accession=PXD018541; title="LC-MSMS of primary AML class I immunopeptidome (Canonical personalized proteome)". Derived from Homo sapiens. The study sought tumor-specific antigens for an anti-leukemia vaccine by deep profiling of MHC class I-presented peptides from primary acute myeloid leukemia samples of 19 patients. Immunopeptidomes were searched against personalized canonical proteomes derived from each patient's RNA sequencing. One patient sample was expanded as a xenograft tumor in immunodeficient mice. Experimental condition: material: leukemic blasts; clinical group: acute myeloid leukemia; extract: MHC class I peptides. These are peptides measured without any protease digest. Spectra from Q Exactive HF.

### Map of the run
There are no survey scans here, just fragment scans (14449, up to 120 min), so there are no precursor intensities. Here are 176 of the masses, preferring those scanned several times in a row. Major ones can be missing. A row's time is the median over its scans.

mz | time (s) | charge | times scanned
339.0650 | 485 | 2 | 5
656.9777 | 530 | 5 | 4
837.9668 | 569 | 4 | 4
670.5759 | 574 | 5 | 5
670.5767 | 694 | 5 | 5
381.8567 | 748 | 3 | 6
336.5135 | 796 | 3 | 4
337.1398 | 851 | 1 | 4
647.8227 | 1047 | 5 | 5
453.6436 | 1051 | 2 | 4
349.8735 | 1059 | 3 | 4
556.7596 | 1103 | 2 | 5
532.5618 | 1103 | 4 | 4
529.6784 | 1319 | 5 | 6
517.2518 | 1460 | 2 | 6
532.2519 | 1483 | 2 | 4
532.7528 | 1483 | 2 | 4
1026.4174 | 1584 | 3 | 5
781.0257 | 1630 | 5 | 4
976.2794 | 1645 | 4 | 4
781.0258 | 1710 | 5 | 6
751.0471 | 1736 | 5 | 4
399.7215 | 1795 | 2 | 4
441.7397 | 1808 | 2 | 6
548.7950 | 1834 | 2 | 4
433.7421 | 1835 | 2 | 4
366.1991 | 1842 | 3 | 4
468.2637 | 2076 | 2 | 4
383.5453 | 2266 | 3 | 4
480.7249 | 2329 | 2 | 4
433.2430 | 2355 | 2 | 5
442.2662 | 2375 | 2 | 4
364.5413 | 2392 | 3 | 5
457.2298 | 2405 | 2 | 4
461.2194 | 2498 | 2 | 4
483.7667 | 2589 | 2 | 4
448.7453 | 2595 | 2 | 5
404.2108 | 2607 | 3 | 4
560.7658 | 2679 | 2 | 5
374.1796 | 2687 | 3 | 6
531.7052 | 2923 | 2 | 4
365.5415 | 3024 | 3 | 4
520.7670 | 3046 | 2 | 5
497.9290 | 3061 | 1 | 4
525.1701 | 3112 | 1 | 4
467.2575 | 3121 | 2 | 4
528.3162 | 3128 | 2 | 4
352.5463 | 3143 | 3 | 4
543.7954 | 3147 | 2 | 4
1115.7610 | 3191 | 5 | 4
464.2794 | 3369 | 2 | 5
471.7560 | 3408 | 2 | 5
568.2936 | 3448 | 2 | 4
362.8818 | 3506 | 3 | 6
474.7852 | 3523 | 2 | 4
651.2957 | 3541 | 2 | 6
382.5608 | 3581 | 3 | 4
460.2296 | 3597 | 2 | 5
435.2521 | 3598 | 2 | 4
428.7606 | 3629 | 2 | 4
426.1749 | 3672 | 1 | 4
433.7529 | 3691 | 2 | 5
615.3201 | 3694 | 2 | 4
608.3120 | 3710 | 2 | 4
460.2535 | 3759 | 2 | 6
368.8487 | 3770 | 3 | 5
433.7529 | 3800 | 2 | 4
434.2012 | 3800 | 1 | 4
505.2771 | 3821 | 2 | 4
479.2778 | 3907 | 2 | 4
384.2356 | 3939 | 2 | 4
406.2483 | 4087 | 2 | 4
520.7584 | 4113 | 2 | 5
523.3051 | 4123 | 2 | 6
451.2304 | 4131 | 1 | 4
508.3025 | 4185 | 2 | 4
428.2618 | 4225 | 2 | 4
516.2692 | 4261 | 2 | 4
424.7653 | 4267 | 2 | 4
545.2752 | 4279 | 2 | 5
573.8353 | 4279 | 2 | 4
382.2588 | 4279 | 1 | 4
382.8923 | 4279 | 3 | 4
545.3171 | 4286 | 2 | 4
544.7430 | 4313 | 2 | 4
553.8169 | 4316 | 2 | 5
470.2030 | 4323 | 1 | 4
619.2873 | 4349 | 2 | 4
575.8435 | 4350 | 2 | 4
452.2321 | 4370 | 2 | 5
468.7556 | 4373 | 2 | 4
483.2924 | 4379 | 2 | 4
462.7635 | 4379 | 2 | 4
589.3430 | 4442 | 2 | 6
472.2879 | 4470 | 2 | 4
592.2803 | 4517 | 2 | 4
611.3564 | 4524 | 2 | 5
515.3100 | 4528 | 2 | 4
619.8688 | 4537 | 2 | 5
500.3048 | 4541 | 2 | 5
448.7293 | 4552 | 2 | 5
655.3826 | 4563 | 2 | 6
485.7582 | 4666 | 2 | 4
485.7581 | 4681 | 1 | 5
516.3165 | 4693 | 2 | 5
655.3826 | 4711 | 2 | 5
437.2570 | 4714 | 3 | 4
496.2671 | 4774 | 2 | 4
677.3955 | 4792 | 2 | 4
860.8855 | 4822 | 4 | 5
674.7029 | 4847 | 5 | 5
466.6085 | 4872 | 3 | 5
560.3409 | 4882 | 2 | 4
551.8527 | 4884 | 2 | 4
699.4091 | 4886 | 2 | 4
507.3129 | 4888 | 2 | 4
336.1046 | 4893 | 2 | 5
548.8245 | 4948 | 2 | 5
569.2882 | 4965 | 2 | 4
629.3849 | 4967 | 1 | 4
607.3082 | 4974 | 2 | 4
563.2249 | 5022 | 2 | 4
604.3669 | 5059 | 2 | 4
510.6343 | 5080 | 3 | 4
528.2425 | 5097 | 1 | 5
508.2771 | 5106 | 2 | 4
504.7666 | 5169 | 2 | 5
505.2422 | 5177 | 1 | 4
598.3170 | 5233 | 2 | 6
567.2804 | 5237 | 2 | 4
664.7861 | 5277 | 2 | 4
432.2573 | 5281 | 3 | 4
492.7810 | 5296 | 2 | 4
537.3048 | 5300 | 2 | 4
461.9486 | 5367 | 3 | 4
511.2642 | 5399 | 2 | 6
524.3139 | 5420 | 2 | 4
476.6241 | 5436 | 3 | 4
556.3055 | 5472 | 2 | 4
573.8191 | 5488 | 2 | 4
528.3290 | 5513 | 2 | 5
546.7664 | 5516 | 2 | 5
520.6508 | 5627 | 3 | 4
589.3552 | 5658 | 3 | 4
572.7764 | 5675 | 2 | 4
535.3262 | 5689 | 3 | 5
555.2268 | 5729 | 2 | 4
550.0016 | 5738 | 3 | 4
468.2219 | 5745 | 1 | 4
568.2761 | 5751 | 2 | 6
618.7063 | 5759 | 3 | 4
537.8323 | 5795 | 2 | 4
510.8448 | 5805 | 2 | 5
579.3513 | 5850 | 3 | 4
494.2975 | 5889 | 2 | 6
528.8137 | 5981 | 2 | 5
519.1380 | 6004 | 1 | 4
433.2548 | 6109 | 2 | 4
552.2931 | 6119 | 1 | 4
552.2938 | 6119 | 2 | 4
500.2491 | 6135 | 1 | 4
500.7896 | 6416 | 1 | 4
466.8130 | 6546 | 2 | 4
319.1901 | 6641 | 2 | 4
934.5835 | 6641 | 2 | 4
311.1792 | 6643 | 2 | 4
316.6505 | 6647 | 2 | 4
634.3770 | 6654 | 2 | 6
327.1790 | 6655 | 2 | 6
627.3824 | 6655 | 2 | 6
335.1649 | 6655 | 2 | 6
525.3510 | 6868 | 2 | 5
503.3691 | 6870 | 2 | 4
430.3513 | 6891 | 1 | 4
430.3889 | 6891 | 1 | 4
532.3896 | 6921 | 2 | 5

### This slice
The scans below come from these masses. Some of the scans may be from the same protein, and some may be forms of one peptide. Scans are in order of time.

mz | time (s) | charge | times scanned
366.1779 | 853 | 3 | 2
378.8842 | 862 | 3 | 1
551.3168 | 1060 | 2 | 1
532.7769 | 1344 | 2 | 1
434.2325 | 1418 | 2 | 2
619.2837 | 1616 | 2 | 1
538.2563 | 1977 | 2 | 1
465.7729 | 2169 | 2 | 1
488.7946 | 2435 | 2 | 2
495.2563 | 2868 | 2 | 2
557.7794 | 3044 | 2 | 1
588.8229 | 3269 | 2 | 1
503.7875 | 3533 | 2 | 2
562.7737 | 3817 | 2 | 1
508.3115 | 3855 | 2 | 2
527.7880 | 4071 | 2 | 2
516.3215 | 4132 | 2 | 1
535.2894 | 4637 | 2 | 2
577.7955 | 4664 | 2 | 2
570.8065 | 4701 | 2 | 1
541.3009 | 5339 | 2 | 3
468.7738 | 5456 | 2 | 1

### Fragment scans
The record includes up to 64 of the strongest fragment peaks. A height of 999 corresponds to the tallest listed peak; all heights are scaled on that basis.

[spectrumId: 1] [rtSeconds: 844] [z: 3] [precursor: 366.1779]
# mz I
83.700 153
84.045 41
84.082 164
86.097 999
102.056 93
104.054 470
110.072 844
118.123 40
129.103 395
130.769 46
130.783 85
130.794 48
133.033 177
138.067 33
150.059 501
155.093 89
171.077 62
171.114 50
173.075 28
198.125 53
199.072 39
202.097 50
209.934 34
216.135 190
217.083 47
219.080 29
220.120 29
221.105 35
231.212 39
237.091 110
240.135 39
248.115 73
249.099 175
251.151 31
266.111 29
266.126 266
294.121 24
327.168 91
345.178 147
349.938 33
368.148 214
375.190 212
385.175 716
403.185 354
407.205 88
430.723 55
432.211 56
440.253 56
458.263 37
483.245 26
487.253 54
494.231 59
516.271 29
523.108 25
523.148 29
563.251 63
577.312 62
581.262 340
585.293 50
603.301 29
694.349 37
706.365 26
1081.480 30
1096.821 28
Ions assigned:
- 84.045: immonium E-H2O
- 84.082: immonium K-NH3
- 86.097: immonium L/I
- 102.056: immonium E
- 104.054: immonium M
- 110.072: immonium H
- 150.059: y(1)
- 198.125: int(SK-H2O)
- 199.072: int(ES-H2O)
- 202.097: b(3)++
- 216.135: int(SK)
- 217.083: int(ES)
- 219.080: y(2)-H2O
- 237.091: y(2)
- 248.115: b(2)-H2O
- 249.099: b(2)-NH3
- 251.151: int(HL)
- 266.126: b(2)
- 327.168: int(SKE-H2O)
- 345.178: int(SKE)
- 375.190: a(3)
- 385.175: b(3)-H2O
- 403.185: b(3)
- 407.205: y(7)-H2O++
- 430.723: b(7)++
- 432.211: int(SKES)
- 458.263: int(LSKE)
- 494.231: y(4)
- 516.271: b(4)
- 563.251: y(5)-H2O
- 581.262: y(5)
- 585.293: b(5)-H2O
- 603.301: b(5)
- 694.349: y(6)
Proposed peptide: HQHLSKESM 0.99
Source protein: Chromodomain-helicase-DNA-binding protein 4 (CHD4, Q14839)

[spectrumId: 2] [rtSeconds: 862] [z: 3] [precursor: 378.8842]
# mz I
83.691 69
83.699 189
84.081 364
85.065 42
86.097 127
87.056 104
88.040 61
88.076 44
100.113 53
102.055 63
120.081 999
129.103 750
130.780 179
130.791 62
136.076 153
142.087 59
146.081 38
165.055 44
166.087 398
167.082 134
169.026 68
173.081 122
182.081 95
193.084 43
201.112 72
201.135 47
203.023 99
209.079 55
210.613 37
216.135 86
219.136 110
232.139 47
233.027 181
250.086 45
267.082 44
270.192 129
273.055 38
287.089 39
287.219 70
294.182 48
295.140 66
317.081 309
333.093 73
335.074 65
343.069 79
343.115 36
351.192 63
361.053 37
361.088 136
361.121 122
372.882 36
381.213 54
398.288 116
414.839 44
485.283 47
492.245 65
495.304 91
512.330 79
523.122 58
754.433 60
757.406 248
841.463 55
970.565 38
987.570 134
Ions assigned:
- 84.081: immonium K-NH3
- 86.097: immonium L/I
- 87.056: immonium N
- 120.081: immonium F
- 166.087: y(1)
- 270.192: b(2)
- 294.182: y(2)
- 372.882: parent-H2O+++
- 381.213: y(3)
- 398.288: b(3)
- 485.283: b(8)++
- 492.245: y(4)-NH3
- 495.304: b(4)-NH3
- 512.330: b(4)
- 754.433: b(6)
- 841.463: b(7)
Proposed peptide: RLKNNQSKF 0.99
Source protein: Chromodomain-helicase-DNA-binding protein 4 (CHD4, Q14839) (or a close relative)

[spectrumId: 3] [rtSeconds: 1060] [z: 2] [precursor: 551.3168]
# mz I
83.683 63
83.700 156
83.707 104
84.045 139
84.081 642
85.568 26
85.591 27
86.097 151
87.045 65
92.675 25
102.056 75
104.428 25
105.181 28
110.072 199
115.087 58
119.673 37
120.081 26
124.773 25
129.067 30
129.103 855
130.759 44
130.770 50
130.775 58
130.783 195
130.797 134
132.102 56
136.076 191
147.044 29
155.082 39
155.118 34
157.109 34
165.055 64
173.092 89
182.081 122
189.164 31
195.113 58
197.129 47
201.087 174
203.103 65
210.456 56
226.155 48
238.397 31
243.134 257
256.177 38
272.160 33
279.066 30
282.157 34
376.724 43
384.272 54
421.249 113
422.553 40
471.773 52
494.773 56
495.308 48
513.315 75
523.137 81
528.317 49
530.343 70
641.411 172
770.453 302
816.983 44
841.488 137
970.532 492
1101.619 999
Ions assigned:
- 84.045: immonium E-H2O
- 84.081: immonium K-NH3
- 86.097: immonium L/I
- 102.056: immonium E
- 132.102: y(1)
- 243.134: y(2)-H2O
- 256.177: b(2)
- 376.724: b(6)-H2O++
- 384.272: b(3)
- 421.249: b(7)++
- 495.308: b(4)-H2O
- 513.315: b(4)
- 641.411: b(5)
- 770.453: b(6)
- 841.488: b(7)
- 970.532: b(8)
Proposed peptide: RVKEKEAEL 0.99
Source protein: Septin-6 (SEPTIN6, Q14141) (or a close relative)

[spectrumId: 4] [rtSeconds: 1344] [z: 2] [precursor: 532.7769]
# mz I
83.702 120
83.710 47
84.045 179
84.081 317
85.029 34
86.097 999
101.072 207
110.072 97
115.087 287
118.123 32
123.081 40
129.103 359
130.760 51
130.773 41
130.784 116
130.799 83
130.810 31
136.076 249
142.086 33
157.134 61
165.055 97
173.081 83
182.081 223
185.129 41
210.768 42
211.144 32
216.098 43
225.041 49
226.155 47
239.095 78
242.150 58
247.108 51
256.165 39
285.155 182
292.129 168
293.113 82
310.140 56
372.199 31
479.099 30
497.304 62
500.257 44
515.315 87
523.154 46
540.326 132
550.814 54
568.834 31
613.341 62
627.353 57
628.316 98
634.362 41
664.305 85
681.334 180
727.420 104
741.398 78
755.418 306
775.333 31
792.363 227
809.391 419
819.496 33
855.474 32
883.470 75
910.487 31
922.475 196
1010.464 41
Ions assigned:
- 84.045: immonium Q-NH3
- 86.097: immonium L/I
- 101.072: immonium Q
- 115.087: a(2)
- 136.076: immonium Y
- 157.134: int(AI-CO)
- 182.081: y(1)
- 185.129: int(AI)
- 216.098: int(SQ)
- 242.150: int(IQ)
- 256.165: b(3)
- 292.129: y(2)-H2O
- 293.113: y(2)-NH3
- 310.140: y(2)
- 372.199: int(QRS)
- 500.257: int(QRSQ)
- 540.326: b(5)
- 627.353: b(6)
- 664.305: y(5)-NH3
- 681.334: y(5)
- 727.420: a(7)
- 755.418: b(7)
- 792.363: y(6)-NH3
- 809.391: y(6)
- 883.470: b(8)
- 922.475: y(7)
Proposed peptide: AAIQRSQQY 0.99
Source protein: Microtubule-actin cross-linking factor 1, isoforms 1/2/3/4/5 (MACF1, Q9UPN3)

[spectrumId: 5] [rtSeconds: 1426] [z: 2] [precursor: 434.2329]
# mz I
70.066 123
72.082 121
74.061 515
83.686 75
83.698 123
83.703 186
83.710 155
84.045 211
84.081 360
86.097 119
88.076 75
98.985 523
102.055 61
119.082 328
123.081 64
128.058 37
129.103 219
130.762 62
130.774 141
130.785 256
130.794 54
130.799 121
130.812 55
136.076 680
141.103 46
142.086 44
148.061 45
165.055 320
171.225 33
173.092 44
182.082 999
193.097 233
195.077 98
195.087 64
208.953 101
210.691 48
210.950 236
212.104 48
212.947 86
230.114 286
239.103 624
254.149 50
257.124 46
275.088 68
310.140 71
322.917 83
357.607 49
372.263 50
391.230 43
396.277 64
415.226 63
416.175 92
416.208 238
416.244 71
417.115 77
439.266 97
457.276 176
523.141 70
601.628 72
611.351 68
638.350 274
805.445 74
Ions assigned:
- 72.082: immonium V
- 74.061: a(1)
- 84.045: immonium Q-NH3
- 84.081: immonium K-NH3
- 136.076: immonium Y
- 182.082: y(1)
- 212.104: b(2)-H2O
- 230.114: b(2)
- 239.103: y(2)
- 310.140: y(3)
- 439.266: b(4)-H2O
- 457.276: b(4)
- 611.351: b(6)-H2O
- 638.350: y(6)
Proposed peptide: TQKVTAGY 0.99
Source protein: Microtubule-actin cross-linking factor 1, isoforms 1/2/3/4/5 (MACF1, Q9UPN3)

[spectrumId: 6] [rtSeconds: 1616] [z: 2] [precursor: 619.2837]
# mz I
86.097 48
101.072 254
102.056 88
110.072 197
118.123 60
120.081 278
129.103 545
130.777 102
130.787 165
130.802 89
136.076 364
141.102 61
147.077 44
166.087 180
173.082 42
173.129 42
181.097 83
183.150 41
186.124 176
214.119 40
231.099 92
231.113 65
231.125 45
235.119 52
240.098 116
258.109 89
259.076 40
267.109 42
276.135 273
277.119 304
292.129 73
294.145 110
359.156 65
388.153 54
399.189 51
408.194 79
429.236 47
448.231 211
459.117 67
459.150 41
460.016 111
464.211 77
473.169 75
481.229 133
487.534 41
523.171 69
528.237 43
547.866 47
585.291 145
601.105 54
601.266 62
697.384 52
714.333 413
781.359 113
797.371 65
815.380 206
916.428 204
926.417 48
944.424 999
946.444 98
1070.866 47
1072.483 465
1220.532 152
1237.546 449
Ions assigned:
- 101.072: immonium Q
- 102.056: immonium E
- 110.072: immonium H
- 120.081: immonium F
- 136.076: immonium Y
- 166.087: y(1)
- 231.099: int(ET)
- 240.098: int(EQ-H2O)
- 258.109: int(EQ)
- 267.109: int(HE)
- 276.135: y(2)-H2O
- 277.119: y(2)-NH3
- 292.129: b(2)
- 294.145: y(2)
- 359.156: int(TEQ)
- 399.189: b(6)-H2O++
- 408.194: b(6)++
- 448.231: b(3)
- 528.237: b(8)-NH3++
- 585.291: b(4)
- 714.333: b(5)
- 797.371: b(6)-H2O
- 815.380: b(6)
- 916.428: a(7)
- 926.417: b(7)-H2O
- 944.424: b(7)
- 946.444: y(7)
- 1072.483: b(8)
Proposed peptide: YQRHETEQF 0.99
Source protein: Transcription elongation factor SPT6 (SUPT6H, Q7KZ85)

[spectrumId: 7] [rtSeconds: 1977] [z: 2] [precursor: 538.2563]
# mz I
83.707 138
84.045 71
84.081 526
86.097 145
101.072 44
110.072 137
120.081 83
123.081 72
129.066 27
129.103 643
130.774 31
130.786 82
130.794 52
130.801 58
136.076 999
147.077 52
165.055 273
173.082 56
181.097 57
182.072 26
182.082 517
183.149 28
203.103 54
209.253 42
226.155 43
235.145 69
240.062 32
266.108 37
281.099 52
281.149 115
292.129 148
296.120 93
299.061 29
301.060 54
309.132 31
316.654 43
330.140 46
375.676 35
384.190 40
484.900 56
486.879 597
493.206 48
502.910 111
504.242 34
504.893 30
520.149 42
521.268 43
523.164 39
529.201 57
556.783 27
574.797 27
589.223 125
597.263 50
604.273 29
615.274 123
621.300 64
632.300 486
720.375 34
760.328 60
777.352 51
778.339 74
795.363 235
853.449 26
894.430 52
Ions assigned:
- 84.045: immonium Q-NH3
- 84.081: immonium K-NH3
- 101.072: immonium Q
- 136.076: immonium Y
- 147.077: a(2)
- 182.082: y(1)
- 281.149: y(2)
- 316.654: b(6)++
- 330.140: int(SNQ)
- 493.206: int(SNQY)
- 504.242: b(5)
- 615.274: b(6)-NH3
- 632.300: b(6)
- 777.352: b(7)-H2O
- 778.339: b(7)-NH3
- 795.363: b(7)
- 894.430: b(8)
Proposed peptide: SSKSNQYVY 0.85
Source protein: Poly [ADP-ribose] polymerase tankyrase-2 (TNKS2, Q9H2K2) (or a close relative)

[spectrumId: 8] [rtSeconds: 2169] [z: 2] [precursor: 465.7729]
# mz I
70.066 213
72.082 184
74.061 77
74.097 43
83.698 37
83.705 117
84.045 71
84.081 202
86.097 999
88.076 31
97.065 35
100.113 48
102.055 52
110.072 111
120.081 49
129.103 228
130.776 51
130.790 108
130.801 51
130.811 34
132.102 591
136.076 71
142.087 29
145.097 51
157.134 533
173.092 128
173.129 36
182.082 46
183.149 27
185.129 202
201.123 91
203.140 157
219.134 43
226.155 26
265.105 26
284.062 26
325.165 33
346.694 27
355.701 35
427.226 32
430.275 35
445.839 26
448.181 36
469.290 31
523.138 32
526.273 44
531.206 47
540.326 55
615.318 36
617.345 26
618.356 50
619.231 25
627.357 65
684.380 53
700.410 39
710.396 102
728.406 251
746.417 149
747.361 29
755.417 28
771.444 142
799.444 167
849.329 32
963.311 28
Ions assigned:
- 74.061: immonium T
- 84.045: immonium Q-NH3
- 86.097: immonium L/I
- 132.102: y(1)
- 145.097: int(TA-CO)
- 157.134: a(2)
- 173.092: int(TA)
- 185.129: b(2)
- 203.140: y(2)
- 355.701: b(7)-H2O++
- 469.290: b(4)
- 540.326: b(5)
- 618.356: y(6)
- 627.357: b(6)
- 700.410: a(7)
- 710.396: b(7)-H2O
- 728.406: b(7)
- 746.417: y(7)
- 771.444: a(8)
- 799.444: b(8)
Proposed peptide: ALQRASTAL 0.99
Source protein: Nucleoprotein TPR (TPR, P12270)

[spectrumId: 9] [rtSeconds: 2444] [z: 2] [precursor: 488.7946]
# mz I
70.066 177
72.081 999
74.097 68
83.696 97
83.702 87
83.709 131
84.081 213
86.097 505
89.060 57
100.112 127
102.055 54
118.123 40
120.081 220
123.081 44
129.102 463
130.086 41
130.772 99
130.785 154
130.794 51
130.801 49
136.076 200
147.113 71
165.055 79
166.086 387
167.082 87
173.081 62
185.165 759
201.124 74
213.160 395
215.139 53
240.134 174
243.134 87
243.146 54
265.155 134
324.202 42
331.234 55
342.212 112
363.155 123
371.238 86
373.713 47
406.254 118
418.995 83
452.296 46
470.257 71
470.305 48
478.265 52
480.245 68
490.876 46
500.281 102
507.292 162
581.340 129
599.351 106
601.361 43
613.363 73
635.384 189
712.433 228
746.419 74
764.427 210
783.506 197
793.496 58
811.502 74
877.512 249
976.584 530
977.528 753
Ions assigned:
- 72.081: immonium V
- 84.081: immonium K-NH3
- 86.097: immonium L/I
- 102.055: immonium E
- 120.081: immonium F
- 166.086: y(1)
- 185.165: a(2)
- 213.160: b(2)
- 215.139: int(LE-CO)
- 243.134: int(LE)
- 243.146: int(KGG)
- 265.155: y(2)
- 342.212: int(GGKV)
- 371.238: int(KGGK)
- 373.713: y(7)-H2O++
- 406.254: b(8)++
- 507.292: y(5)
- 635.384: y(6)
- 712.433: b(7)
- 746.419: y(7)-H2O
- 764.427: y(7)
- 783.506: a(8)
- 793.496: b(8)-H2O
- 811.502: b(8)
- 877.512: y(8)
- 976.584: parent
Proposed peptide: VLEKGGKVF 0.99
Source protein: Poly [ADP-ribose] polymerase 1 (PARP1, P09874)

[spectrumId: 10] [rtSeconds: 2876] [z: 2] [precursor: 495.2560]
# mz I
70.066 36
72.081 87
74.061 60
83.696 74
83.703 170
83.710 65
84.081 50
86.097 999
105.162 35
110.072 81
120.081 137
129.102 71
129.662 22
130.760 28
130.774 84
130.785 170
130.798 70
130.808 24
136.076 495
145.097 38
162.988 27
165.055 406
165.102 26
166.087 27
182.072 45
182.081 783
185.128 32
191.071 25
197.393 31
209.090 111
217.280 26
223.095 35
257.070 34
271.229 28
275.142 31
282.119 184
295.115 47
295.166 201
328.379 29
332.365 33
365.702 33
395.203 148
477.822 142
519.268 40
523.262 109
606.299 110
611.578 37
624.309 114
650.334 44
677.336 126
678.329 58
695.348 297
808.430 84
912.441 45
Ions assigned:
- 74.061: immonium T
- 86.097: immonium L/I
- 110.072: immonium H
- 136.076: immonium Y
- 182.081: y(1)
- 185.128: int(AL)
- 282.119: b(3)
- 295.166: y(2)
- 395.203: b(4)
- 523.262: b(5)
- 606.299: b(6)-H2O
- 624.309: b(6)
- 677.336: b(7)-H2O
- 695.348: b(7)
- 808.430: b(8)
Proposed peptide: SGHIQTALY 0.99
Source protein: Monoacylglycerol lipase ABHD2 (ABHD2, P08910)

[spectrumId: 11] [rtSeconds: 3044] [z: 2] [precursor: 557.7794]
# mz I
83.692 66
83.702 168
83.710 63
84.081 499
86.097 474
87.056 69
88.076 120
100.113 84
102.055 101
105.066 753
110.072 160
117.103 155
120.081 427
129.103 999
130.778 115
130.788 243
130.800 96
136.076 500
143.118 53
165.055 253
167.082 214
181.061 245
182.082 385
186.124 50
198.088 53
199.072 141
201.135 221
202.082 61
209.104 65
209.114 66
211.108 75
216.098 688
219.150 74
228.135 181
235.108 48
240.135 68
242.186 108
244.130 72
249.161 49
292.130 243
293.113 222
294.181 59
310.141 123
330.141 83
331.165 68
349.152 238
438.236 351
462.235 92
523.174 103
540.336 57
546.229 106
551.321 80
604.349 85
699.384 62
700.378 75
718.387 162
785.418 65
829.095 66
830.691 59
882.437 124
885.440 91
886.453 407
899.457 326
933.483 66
Ions assigned:
- 84.081: immonium K-NH3
- 86.097: immonium L/I
- 87.056: immonium N
- 120.081: immonium F
- 136.076: immonium Y
- 182.082: y(1)
- 198.088: b(2)-H2O
- 199.072: b(2)-NH3
- 216.098: b(2)
- 292.130: y(2)-H2O
- 293.113: y(2)-NH3
- 310.141: y(2)
- 330.141: b(3)
- 349.152: int(NSF)
- 438.236: y(3)
- 462.235: int(NSFI)
- 546.229: b(5)-H2O
- 551.321: y(4)
- 785.418: y(6)
- 882.437: y(7)-NH3
- 899.457: y(7)
- 933.483: b(8)
Proposed peptide: SQNSFIKQY 0.99
Source protein: Apoptotic chromatin condensation inducer in the nucleus (ACIN1, Q9UKV3)

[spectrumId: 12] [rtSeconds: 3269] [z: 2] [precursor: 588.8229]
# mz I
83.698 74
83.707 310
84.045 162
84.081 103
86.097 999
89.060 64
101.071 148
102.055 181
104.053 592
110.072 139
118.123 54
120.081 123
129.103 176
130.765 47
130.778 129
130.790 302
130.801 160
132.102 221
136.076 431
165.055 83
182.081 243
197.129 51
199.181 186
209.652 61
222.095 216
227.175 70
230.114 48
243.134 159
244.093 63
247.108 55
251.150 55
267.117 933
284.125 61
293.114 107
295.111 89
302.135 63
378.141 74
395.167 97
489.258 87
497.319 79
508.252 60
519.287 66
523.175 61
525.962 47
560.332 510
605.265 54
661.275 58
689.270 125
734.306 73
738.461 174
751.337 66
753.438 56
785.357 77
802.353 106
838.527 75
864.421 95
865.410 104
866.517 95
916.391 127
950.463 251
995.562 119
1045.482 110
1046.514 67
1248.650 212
Ions assigned:
- 84.045: immonium E-H2O
- 86.097: immonium L/I
- 101.071: immonium Q
- 102.055: immonium E
- 136.076: immonium Y
- 182.081: y(1)
- 199.181: a(2)
- 227.175: b(2)
- 293.114: y(2)-H2O
- 497.319: b(4)
- 738.461: b(6)
- 838.527: a(7)
- 866.517: b(7)
- 950.463: y(7)
- 995.562: b(8)
Proposed peptide: LLNRLQQEY 0.99
Source protein: MIF4G domain-containing protein (MIF4GD, A9UHW6)

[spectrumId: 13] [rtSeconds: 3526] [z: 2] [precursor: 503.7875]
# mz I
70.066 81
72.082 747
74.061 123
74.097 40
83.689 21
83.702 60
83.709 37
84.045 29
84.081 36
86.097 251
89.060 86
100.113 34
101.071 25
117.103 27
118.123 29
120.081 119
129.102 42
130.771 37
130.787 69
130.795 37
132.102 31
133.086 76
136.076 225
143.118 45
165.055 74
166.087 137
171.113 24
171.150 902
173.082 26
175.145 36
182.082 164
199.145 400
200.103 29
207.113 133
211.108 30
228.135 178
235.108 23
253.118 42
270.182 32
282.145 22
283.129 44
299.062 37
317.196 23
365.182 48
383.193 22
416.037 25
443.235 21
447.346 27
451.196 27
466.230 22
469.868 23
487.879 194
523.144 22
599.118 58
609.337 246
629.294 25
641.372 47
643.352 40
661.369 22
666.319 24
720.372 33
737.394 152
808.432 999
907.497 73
Ions assigned:
- 72.082: immonium V
- 84.045: immonium Q-NH3
- 86.097: immonium L/I
- 101.071: immonium Q
- 120.081: immonium F
- 143.118: int(VA-CO)
- 166.087: y(1)
- 171.113: int(VA)
- 171.150: a(2)
- 199.145: b(2)
- 200.103: int(AQ)
- 235.108: y(2)-H2O
- 253.118: y(2)
- 270.182: b(3)
- 443.235: int(AQSR)
- 609.337: y(5)
- 641.372: b(6)
- 720.372: y(6)-NH3
- 737.394: y(6)
- 808.432: y(7)
- 907.497: y(8)
Proposed peptide: VVAQSRISF 0.99
Source protein: DDB1- and CUL4-associated factor 1 (DCAF1, Q9Y4B6)

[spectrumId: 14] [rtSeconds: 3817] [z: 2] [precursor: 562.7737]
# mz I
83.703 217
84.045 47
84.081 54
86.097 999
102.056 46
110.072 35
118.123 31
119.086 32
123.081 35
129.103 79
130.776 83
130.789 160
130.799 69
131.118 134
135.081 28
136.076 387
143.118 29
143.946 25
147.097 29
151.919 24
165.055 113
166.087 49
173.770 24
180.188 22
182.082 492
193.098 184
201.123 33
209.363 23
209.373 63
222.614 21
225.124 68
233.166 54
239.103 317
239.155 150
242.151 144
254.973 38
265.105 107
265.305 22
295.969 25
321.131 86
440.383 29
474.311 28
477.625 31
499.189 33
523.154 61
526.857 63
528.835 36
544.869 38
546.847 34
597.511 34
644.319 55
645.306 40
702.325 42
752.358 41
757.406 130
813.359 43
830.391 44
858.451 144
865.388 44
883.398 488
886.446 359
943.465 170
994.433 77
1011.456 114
Ions assigned:
- 84.045: immonium E-H2O
- 86.097: immonium L/I
- 102.056: immonium E
- 136.076: immonium Y
- 182.082: y(1)
- 225.124: b(2)-NH3
- 239.103: y(2)
- 242.151: b(2)
- 644.319: b(5)
- 752.358: y(6)
- 757.406: b(6)
- 858.451: a(7)
- 865.388: y(7)-H2O
- 883.398: y(7)
- 886.446: b(7)
- 943.465: b(8)
- 994.433: y(8)-NH3
- 1011.456: y(8)
Proposed peptide: IQMRDLEGY 0.99
Source protein: N-alpha-acetyltransferase 15, NatA auxiliary subunit (NAA15, Q9BXJ9) (or a close relative)

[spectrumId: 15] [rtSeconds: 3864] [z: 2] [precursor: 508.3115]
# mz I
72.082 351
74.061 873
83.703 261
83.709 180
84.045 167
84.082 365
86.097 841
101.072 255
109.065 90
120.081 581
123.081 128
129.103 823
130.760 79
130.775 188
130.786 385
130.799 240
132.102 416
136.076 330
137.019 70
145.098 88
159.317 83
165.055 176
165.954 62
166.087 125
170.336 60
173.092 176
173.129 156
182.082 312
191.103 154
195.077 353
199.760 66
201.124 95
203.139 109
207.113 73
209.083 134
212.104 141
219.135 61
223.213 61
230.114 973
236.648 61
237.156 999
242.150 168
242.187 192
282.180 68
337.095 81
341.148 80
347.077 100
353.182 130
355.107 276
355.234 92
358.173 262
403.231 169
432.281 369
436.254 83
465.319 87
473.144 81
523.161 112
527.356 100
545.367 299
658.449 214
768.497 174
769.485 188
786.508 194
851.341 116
Ions assigned:
- 74.061: a(1)
- 84.045: immonium Q-NH3
- 84.082: immonium K-NH3
- 86.097: immonium L/I
- 101.072: immonium Q
- 132.102: y(1)
- 203.139: y(2)
- 212.104: b(2)-H2O
- 230.114: b(2)
- 341.148: b(3)-NH3
- 355.234: int(QLL)
- 358.173: b(3)
- 432.281: y(4)
- 527.356: y(5)-H2O
- 545.367: y(5)
- 658.449: y(6)
- 768.497: y(7)-H2O
- 769.485: y(7)-NH3
- 786.508: y(7)
Proposed peptide: TQQLLKTAL 0.99
Source protein: MIF4G domain-containing protein (MIF4GD, A9UHW6)

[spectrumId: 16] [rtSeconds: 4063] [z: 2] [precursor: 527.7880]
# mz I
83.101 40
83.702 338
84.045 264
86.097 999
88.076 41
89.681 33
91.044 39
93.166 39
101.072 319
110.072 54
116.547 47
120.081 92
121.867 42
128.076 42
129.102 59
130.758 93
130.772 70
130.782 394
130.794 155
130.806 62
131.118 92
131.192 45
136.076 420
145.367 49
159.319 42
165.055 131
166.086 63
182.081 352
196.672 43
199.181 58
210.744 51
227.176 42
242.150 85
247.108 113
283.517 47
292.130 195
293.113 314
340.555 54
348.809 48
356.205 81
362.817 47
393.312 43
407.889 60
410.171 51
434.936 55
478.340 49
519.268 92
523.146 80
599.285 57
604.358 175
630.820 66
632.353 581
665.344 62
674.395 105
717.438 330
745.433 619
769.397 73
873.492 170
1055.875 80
Ions assigned:
- 84.045: immonium Q-NH3
- 86.097: immonium L/I
- 101.072: immonium Q
- 136.076: immonium Y
- 182.081: y(1)
- 199.181: int(LL-CO)
- 227.176: int(LL)
- 242.150: int(LQ)
- 292.130: y(2)-H2O
- 293.113: y(2)-NH3
- 356.205: b(3)
- 519.268: b(4)
- 604.358: a(5)
- 632.353: b(5)
- 717.438: a(6)
- 745.433: b(6)
- 873.492: b(7)
Proposed peptide: AQRYLLQY 0.99
Source protein: Proteasome subunit alpha type-4 (PSMA4, P25789)

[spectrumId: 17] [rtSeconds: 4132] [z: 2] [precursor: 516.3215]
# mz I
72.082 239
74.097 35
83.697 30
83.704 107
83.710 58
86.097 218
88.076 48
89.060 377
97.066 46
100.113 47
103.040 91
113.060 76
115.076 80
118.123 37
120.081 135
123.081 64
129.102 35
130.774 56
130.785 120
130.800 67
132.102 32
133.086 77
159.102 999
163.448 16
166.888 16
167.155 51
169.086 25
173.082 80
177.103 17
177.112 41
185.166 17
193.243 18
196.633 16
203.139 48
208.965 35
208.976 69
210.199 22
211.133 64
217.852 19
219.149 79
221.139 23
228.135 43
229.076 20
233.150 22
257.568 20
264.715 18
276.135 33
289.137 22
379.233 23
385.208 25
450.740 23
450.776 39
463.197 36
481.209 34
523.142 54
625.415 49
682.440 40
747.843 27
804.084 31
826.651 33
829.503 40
Ions assigned:
- 72.082: immonium V
- 86.097: immonium L/I
- 120.081: immonium F
- 132.102: y(1)
- 203.139: y(2)
- 228.135: b(2)
- 276.135: int(GFA)
- 450.776: b(8)++
- 625.415: b(5)
- 682.440: b(6)
- 829.503: b(7)
Proposed peptide: VQRKLGFAL 0.99
Source protein: Interferon-induced protein 44 (IFI44, Q8TCB0)

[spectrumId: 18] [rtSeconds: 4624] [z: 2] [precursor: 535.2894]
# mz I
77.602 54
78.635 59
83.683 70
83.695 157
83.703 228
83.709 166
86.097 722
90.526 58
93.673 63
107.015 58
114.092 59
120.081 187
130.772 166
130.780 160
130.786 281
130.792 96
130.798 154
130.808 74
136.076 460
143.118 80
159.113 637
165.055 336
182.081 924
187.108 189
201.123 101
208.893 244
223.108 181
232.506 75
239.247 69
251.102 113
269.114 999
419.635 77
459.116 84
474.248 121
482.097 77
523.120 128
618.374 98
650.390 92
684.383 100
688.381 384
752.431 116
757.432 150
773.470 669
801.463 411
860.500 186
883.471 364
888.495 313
Ions assigned:
- 86.097: immonium L/I
- 136.076: immonium Y
- 159.113: a(2)
- 182.081: y(1)
- 187.108: b(2)
- 201.123: int(IS)
- 251.102: y(2)-H2O
- 269.114: y(2)
- 474.248: b(4)
- 688.381: b(6)
- 752.431: y(6)
- 773.470: a(7)
- 801.463: b(7)
- 860.500: a(8)
- 883.471: y(7)
- 888.495: b(8)
Proposed peptide: SVMRLTISY 0.99
Source protein: Hypoxia-inducible factor 1-alpha (HIF1A, Q16665)

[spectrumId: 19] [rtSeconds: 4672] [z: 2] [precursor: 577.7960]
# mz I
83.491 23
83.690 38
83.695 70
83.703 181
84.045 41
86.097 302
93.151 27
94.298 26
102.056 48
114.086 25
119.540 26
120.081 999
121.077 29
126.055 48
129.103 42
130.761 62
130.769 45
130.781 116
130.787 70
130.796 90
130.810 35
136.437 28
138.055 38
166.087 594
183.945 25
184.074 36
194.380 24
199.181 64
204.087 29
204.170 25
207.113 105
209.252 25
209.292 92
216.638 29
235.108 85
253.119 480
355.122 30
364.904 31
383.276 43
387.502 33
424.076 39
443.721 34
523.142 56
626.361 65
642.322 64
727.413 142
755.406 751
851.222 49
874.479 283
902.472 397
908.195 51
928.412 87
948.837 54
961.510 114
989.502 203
Ions assigned:
- 84.045: immonium E-H2O
- 86.097: immonium L/I
- 102.056: immonium E
- 120.081: immonium F
- 166.087: y(1)
- 199.181: a(2)
- 235.108: y(2)-H2O
- 253.119: y(2)
- 383.276: b(3)
- 626.361: b(5)
- 727.413: a(6)
- 755.406: b(6)
- 874.479: a(7)
- 902.472: b(7)
- 928.412: y(7)
- 961.510: a(8)
- 989.502: b(8)
Proposed peptide: IIRENEFSF 0.99
Source protein: Chromodomain-helicase-DNA-binding protein 4 (CHD4, Q14839) (or a close relative)

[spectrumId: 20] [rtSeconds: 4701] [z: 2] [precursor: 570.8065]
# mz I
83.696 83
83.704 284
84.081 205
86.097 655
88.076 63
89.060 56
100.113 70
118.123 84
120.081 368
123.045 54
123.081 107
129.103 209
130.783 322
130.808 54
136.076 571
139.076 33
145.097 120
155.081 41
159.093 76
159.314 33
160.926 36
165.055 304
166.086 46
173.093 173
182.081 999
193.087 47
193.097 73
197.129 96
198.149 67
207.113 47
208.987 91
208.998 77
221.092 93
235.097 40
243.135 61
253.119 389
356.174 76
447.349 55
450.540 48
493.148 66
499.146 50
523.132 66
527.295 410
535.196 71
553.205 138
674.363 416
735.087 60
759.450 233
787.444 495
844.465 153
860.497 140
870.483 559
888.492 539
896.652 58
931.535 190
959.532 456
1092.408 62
Ions assigned:
- 86.097: immonium L/I
- 120.081: immonium F
- 136.076: immonium Y
- 145.097: int(TA-CO)
- 155.081: int(TA-H2O)
- 173.093: int(TA)
- 182.081: y(1)
- 253.119: y(2)
- 527.295: b(4)
- 674.363: b(5)
- 759.450: a(6)
- 787.444: b(6)
- 860.497: a(7)
- 870.483: b(7)-H2O
- 888.492: b(7)
- 931.535: a(8)
- 959.532: b(8)
Proposed peptide: RLQEFLTAY 0.99
Source protein: Microtubule-associated serine/threonine-protein kinase 3 (MAST3, O60307)

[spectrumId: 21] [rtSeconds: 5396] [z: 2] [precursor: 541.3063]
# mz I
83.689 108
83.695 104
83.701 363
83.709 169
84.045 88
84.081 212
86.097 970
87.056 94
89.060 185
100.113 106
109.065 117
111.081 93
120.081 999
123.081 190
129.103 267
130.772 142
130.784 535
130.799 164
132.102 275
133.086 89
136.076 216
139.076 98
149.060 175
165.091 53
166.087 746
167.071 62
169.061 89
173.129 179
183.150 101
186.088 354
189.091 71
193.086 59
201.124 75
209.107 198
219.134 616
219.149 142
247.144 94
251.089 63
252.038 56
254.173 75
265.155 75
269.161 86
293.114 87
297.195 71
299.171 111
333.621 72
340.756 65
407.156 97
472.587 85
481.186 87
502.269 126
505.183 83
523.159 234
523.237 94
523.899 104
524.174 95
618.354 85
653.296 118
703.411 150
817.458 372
Ions assigned:
- 84.045: immonium Q-NH3
- 84.081: immonium K-NH3
- 86.097: immonium L/I
- 87.056: immonium N
- 120.081: immonium F
- 136.076: immonium Y
- 166.087: y(1)
- 169.061: b(2)-NH3
- 186.088: b(2)
- 247.144: y(2)-H2O
- 265.155: y(2)
- 299.171: b(3)
- 703.411: b(6)
- 817.458: b(7)
Proposed peptide: GQLKLYNVF 0.90
Source protein: DDB1- and CUL4-associated factor 1 (DCAF1, Q9Y4B6)

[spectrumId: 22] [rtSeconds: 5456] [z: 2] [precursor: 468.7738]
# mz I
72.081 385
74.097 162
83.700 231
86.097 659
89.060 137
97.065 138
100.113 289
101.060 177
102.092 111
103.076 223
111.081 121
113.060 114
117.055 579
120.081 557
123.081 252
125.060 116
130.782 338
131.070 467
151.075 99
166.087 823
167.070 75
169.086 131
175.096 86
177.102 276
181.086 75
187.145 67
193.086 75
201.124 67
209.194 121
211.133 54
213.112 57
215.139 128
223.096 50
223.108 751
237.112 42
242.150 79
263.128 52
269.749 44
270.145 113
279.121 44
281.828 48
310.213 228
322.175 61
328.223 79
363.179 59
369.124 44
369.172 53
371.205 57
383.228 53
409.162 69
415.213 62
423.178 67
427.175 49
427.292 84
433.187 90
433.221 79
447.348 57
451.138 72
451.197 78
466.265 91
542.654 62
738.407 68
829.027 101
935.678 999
Ions assigned:
- 72.081: immonium V
- 86.097: immonium L/I
- 120.081: immonium F
- 166.087: y(1)
- 187.145: a(2)
- 215.139: b(2)
- 223.108: y(2)
- 310.213: b(3)-H2O
- 322.175: y(3)
- 328.223: b(3)
- 427.292: b(4)
Proposed peptide: LTIVSTVGF 0.99
Source protein: Septin-6 (SEPTIN6, Q14141)

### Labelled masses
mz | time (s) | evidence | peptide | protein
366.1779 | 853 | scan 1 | HQHLSKESM | CHD4
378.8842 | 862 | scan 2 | RLKNNQSKF | CHD4 (or a close relative)
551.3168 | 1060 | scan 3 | RVKEKEAEL | SEPTIN6 (or a close relative)
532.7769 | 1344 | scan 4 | AAIQRSQQY | MACF1
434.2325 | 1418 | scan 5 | TQKVTAGY | MACF1
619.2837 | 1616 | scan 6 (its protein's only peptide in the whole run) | YQRHETEQF | SUPT6H (rests on one peptide)
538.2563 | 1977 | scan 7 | SSKSNQYVY | TNKS2 (or a close relative)
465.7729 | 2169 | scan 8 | ALQRASTAL | TPR
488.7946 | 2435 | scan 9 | VLEKGGKVF | PARP1
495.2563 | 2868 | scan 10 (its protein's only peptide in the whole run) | SGHIQTALY | ABHD2 (rests on one peptide)
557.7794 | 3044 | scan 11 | SQNSFIKQY | ACIN1
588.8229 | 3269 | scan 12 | LLNRLQQEY | MIF4GD
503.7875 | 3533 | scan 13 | VVAQSRISF | DCAF1
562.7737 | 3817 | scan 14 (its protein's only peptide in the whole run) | IQMRDLEGY | NAA15 (or a close relative) (rests on one peptide)
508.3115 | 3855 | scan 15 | TQQLLKTAL | MIF4GD
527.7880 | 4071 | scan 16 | AQRYLLQY | PSMA4
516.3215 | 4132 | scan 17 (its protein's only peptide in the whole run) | VQRKLGFAL | IFI44 (rests on one peptide)
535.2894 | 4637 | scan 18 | SVMRLTISY | HIF1A
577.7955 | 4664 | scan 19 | IIRENEFSF | CHD4 (or a close relative)
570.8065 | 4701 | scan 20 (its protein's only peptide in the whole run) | RLQEFLTAY | MAST3 (rests on one peptide)
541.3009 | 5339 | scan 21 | GQLKLYNVF | DCAF1
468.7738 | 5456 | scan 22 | LTIVSTVGF | SEPTIN6

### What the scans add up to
- Scans 1, 2 and 19: 3 peptides of Chromodomain-helicase-DNA-binding protein 4 (CHD4, Q14839). These scans cover residues 815-823, 877-885 and 1832-1840 of its 1912 residues. 2 of the peptides could also come from a close relative.
- Scans 3 and 22: 2 peptides of Septin-6 (SEPTIN6, Q14141). These scans cover residues 97-105 and 349-357 of its 434 residues. 1 of the peptides could also come from a close relative.
- Scans 4 and 5: 2 peptides of Microtubule-actin cross-linking factor 1, isoforms 1/2/3/4/5 (MACF1, Q9UPN3). These scans cover residues 204-211 and 5668-5676 of its 7388 residues.
- Scans 12 and 15: 2 peptides of MIF4G domain-containing protein (MIF4GD, A9UHW6). These scans cover residues 18-26 and 79-87 of its 222 residues.
- Scans 13 and 21: 2 peptides of DDB1- and CUL4-associated factor 1 (DCAF1, Q9Y4B6). These scans cover residues 837-845 and 1115-1123 of its 1507 residues.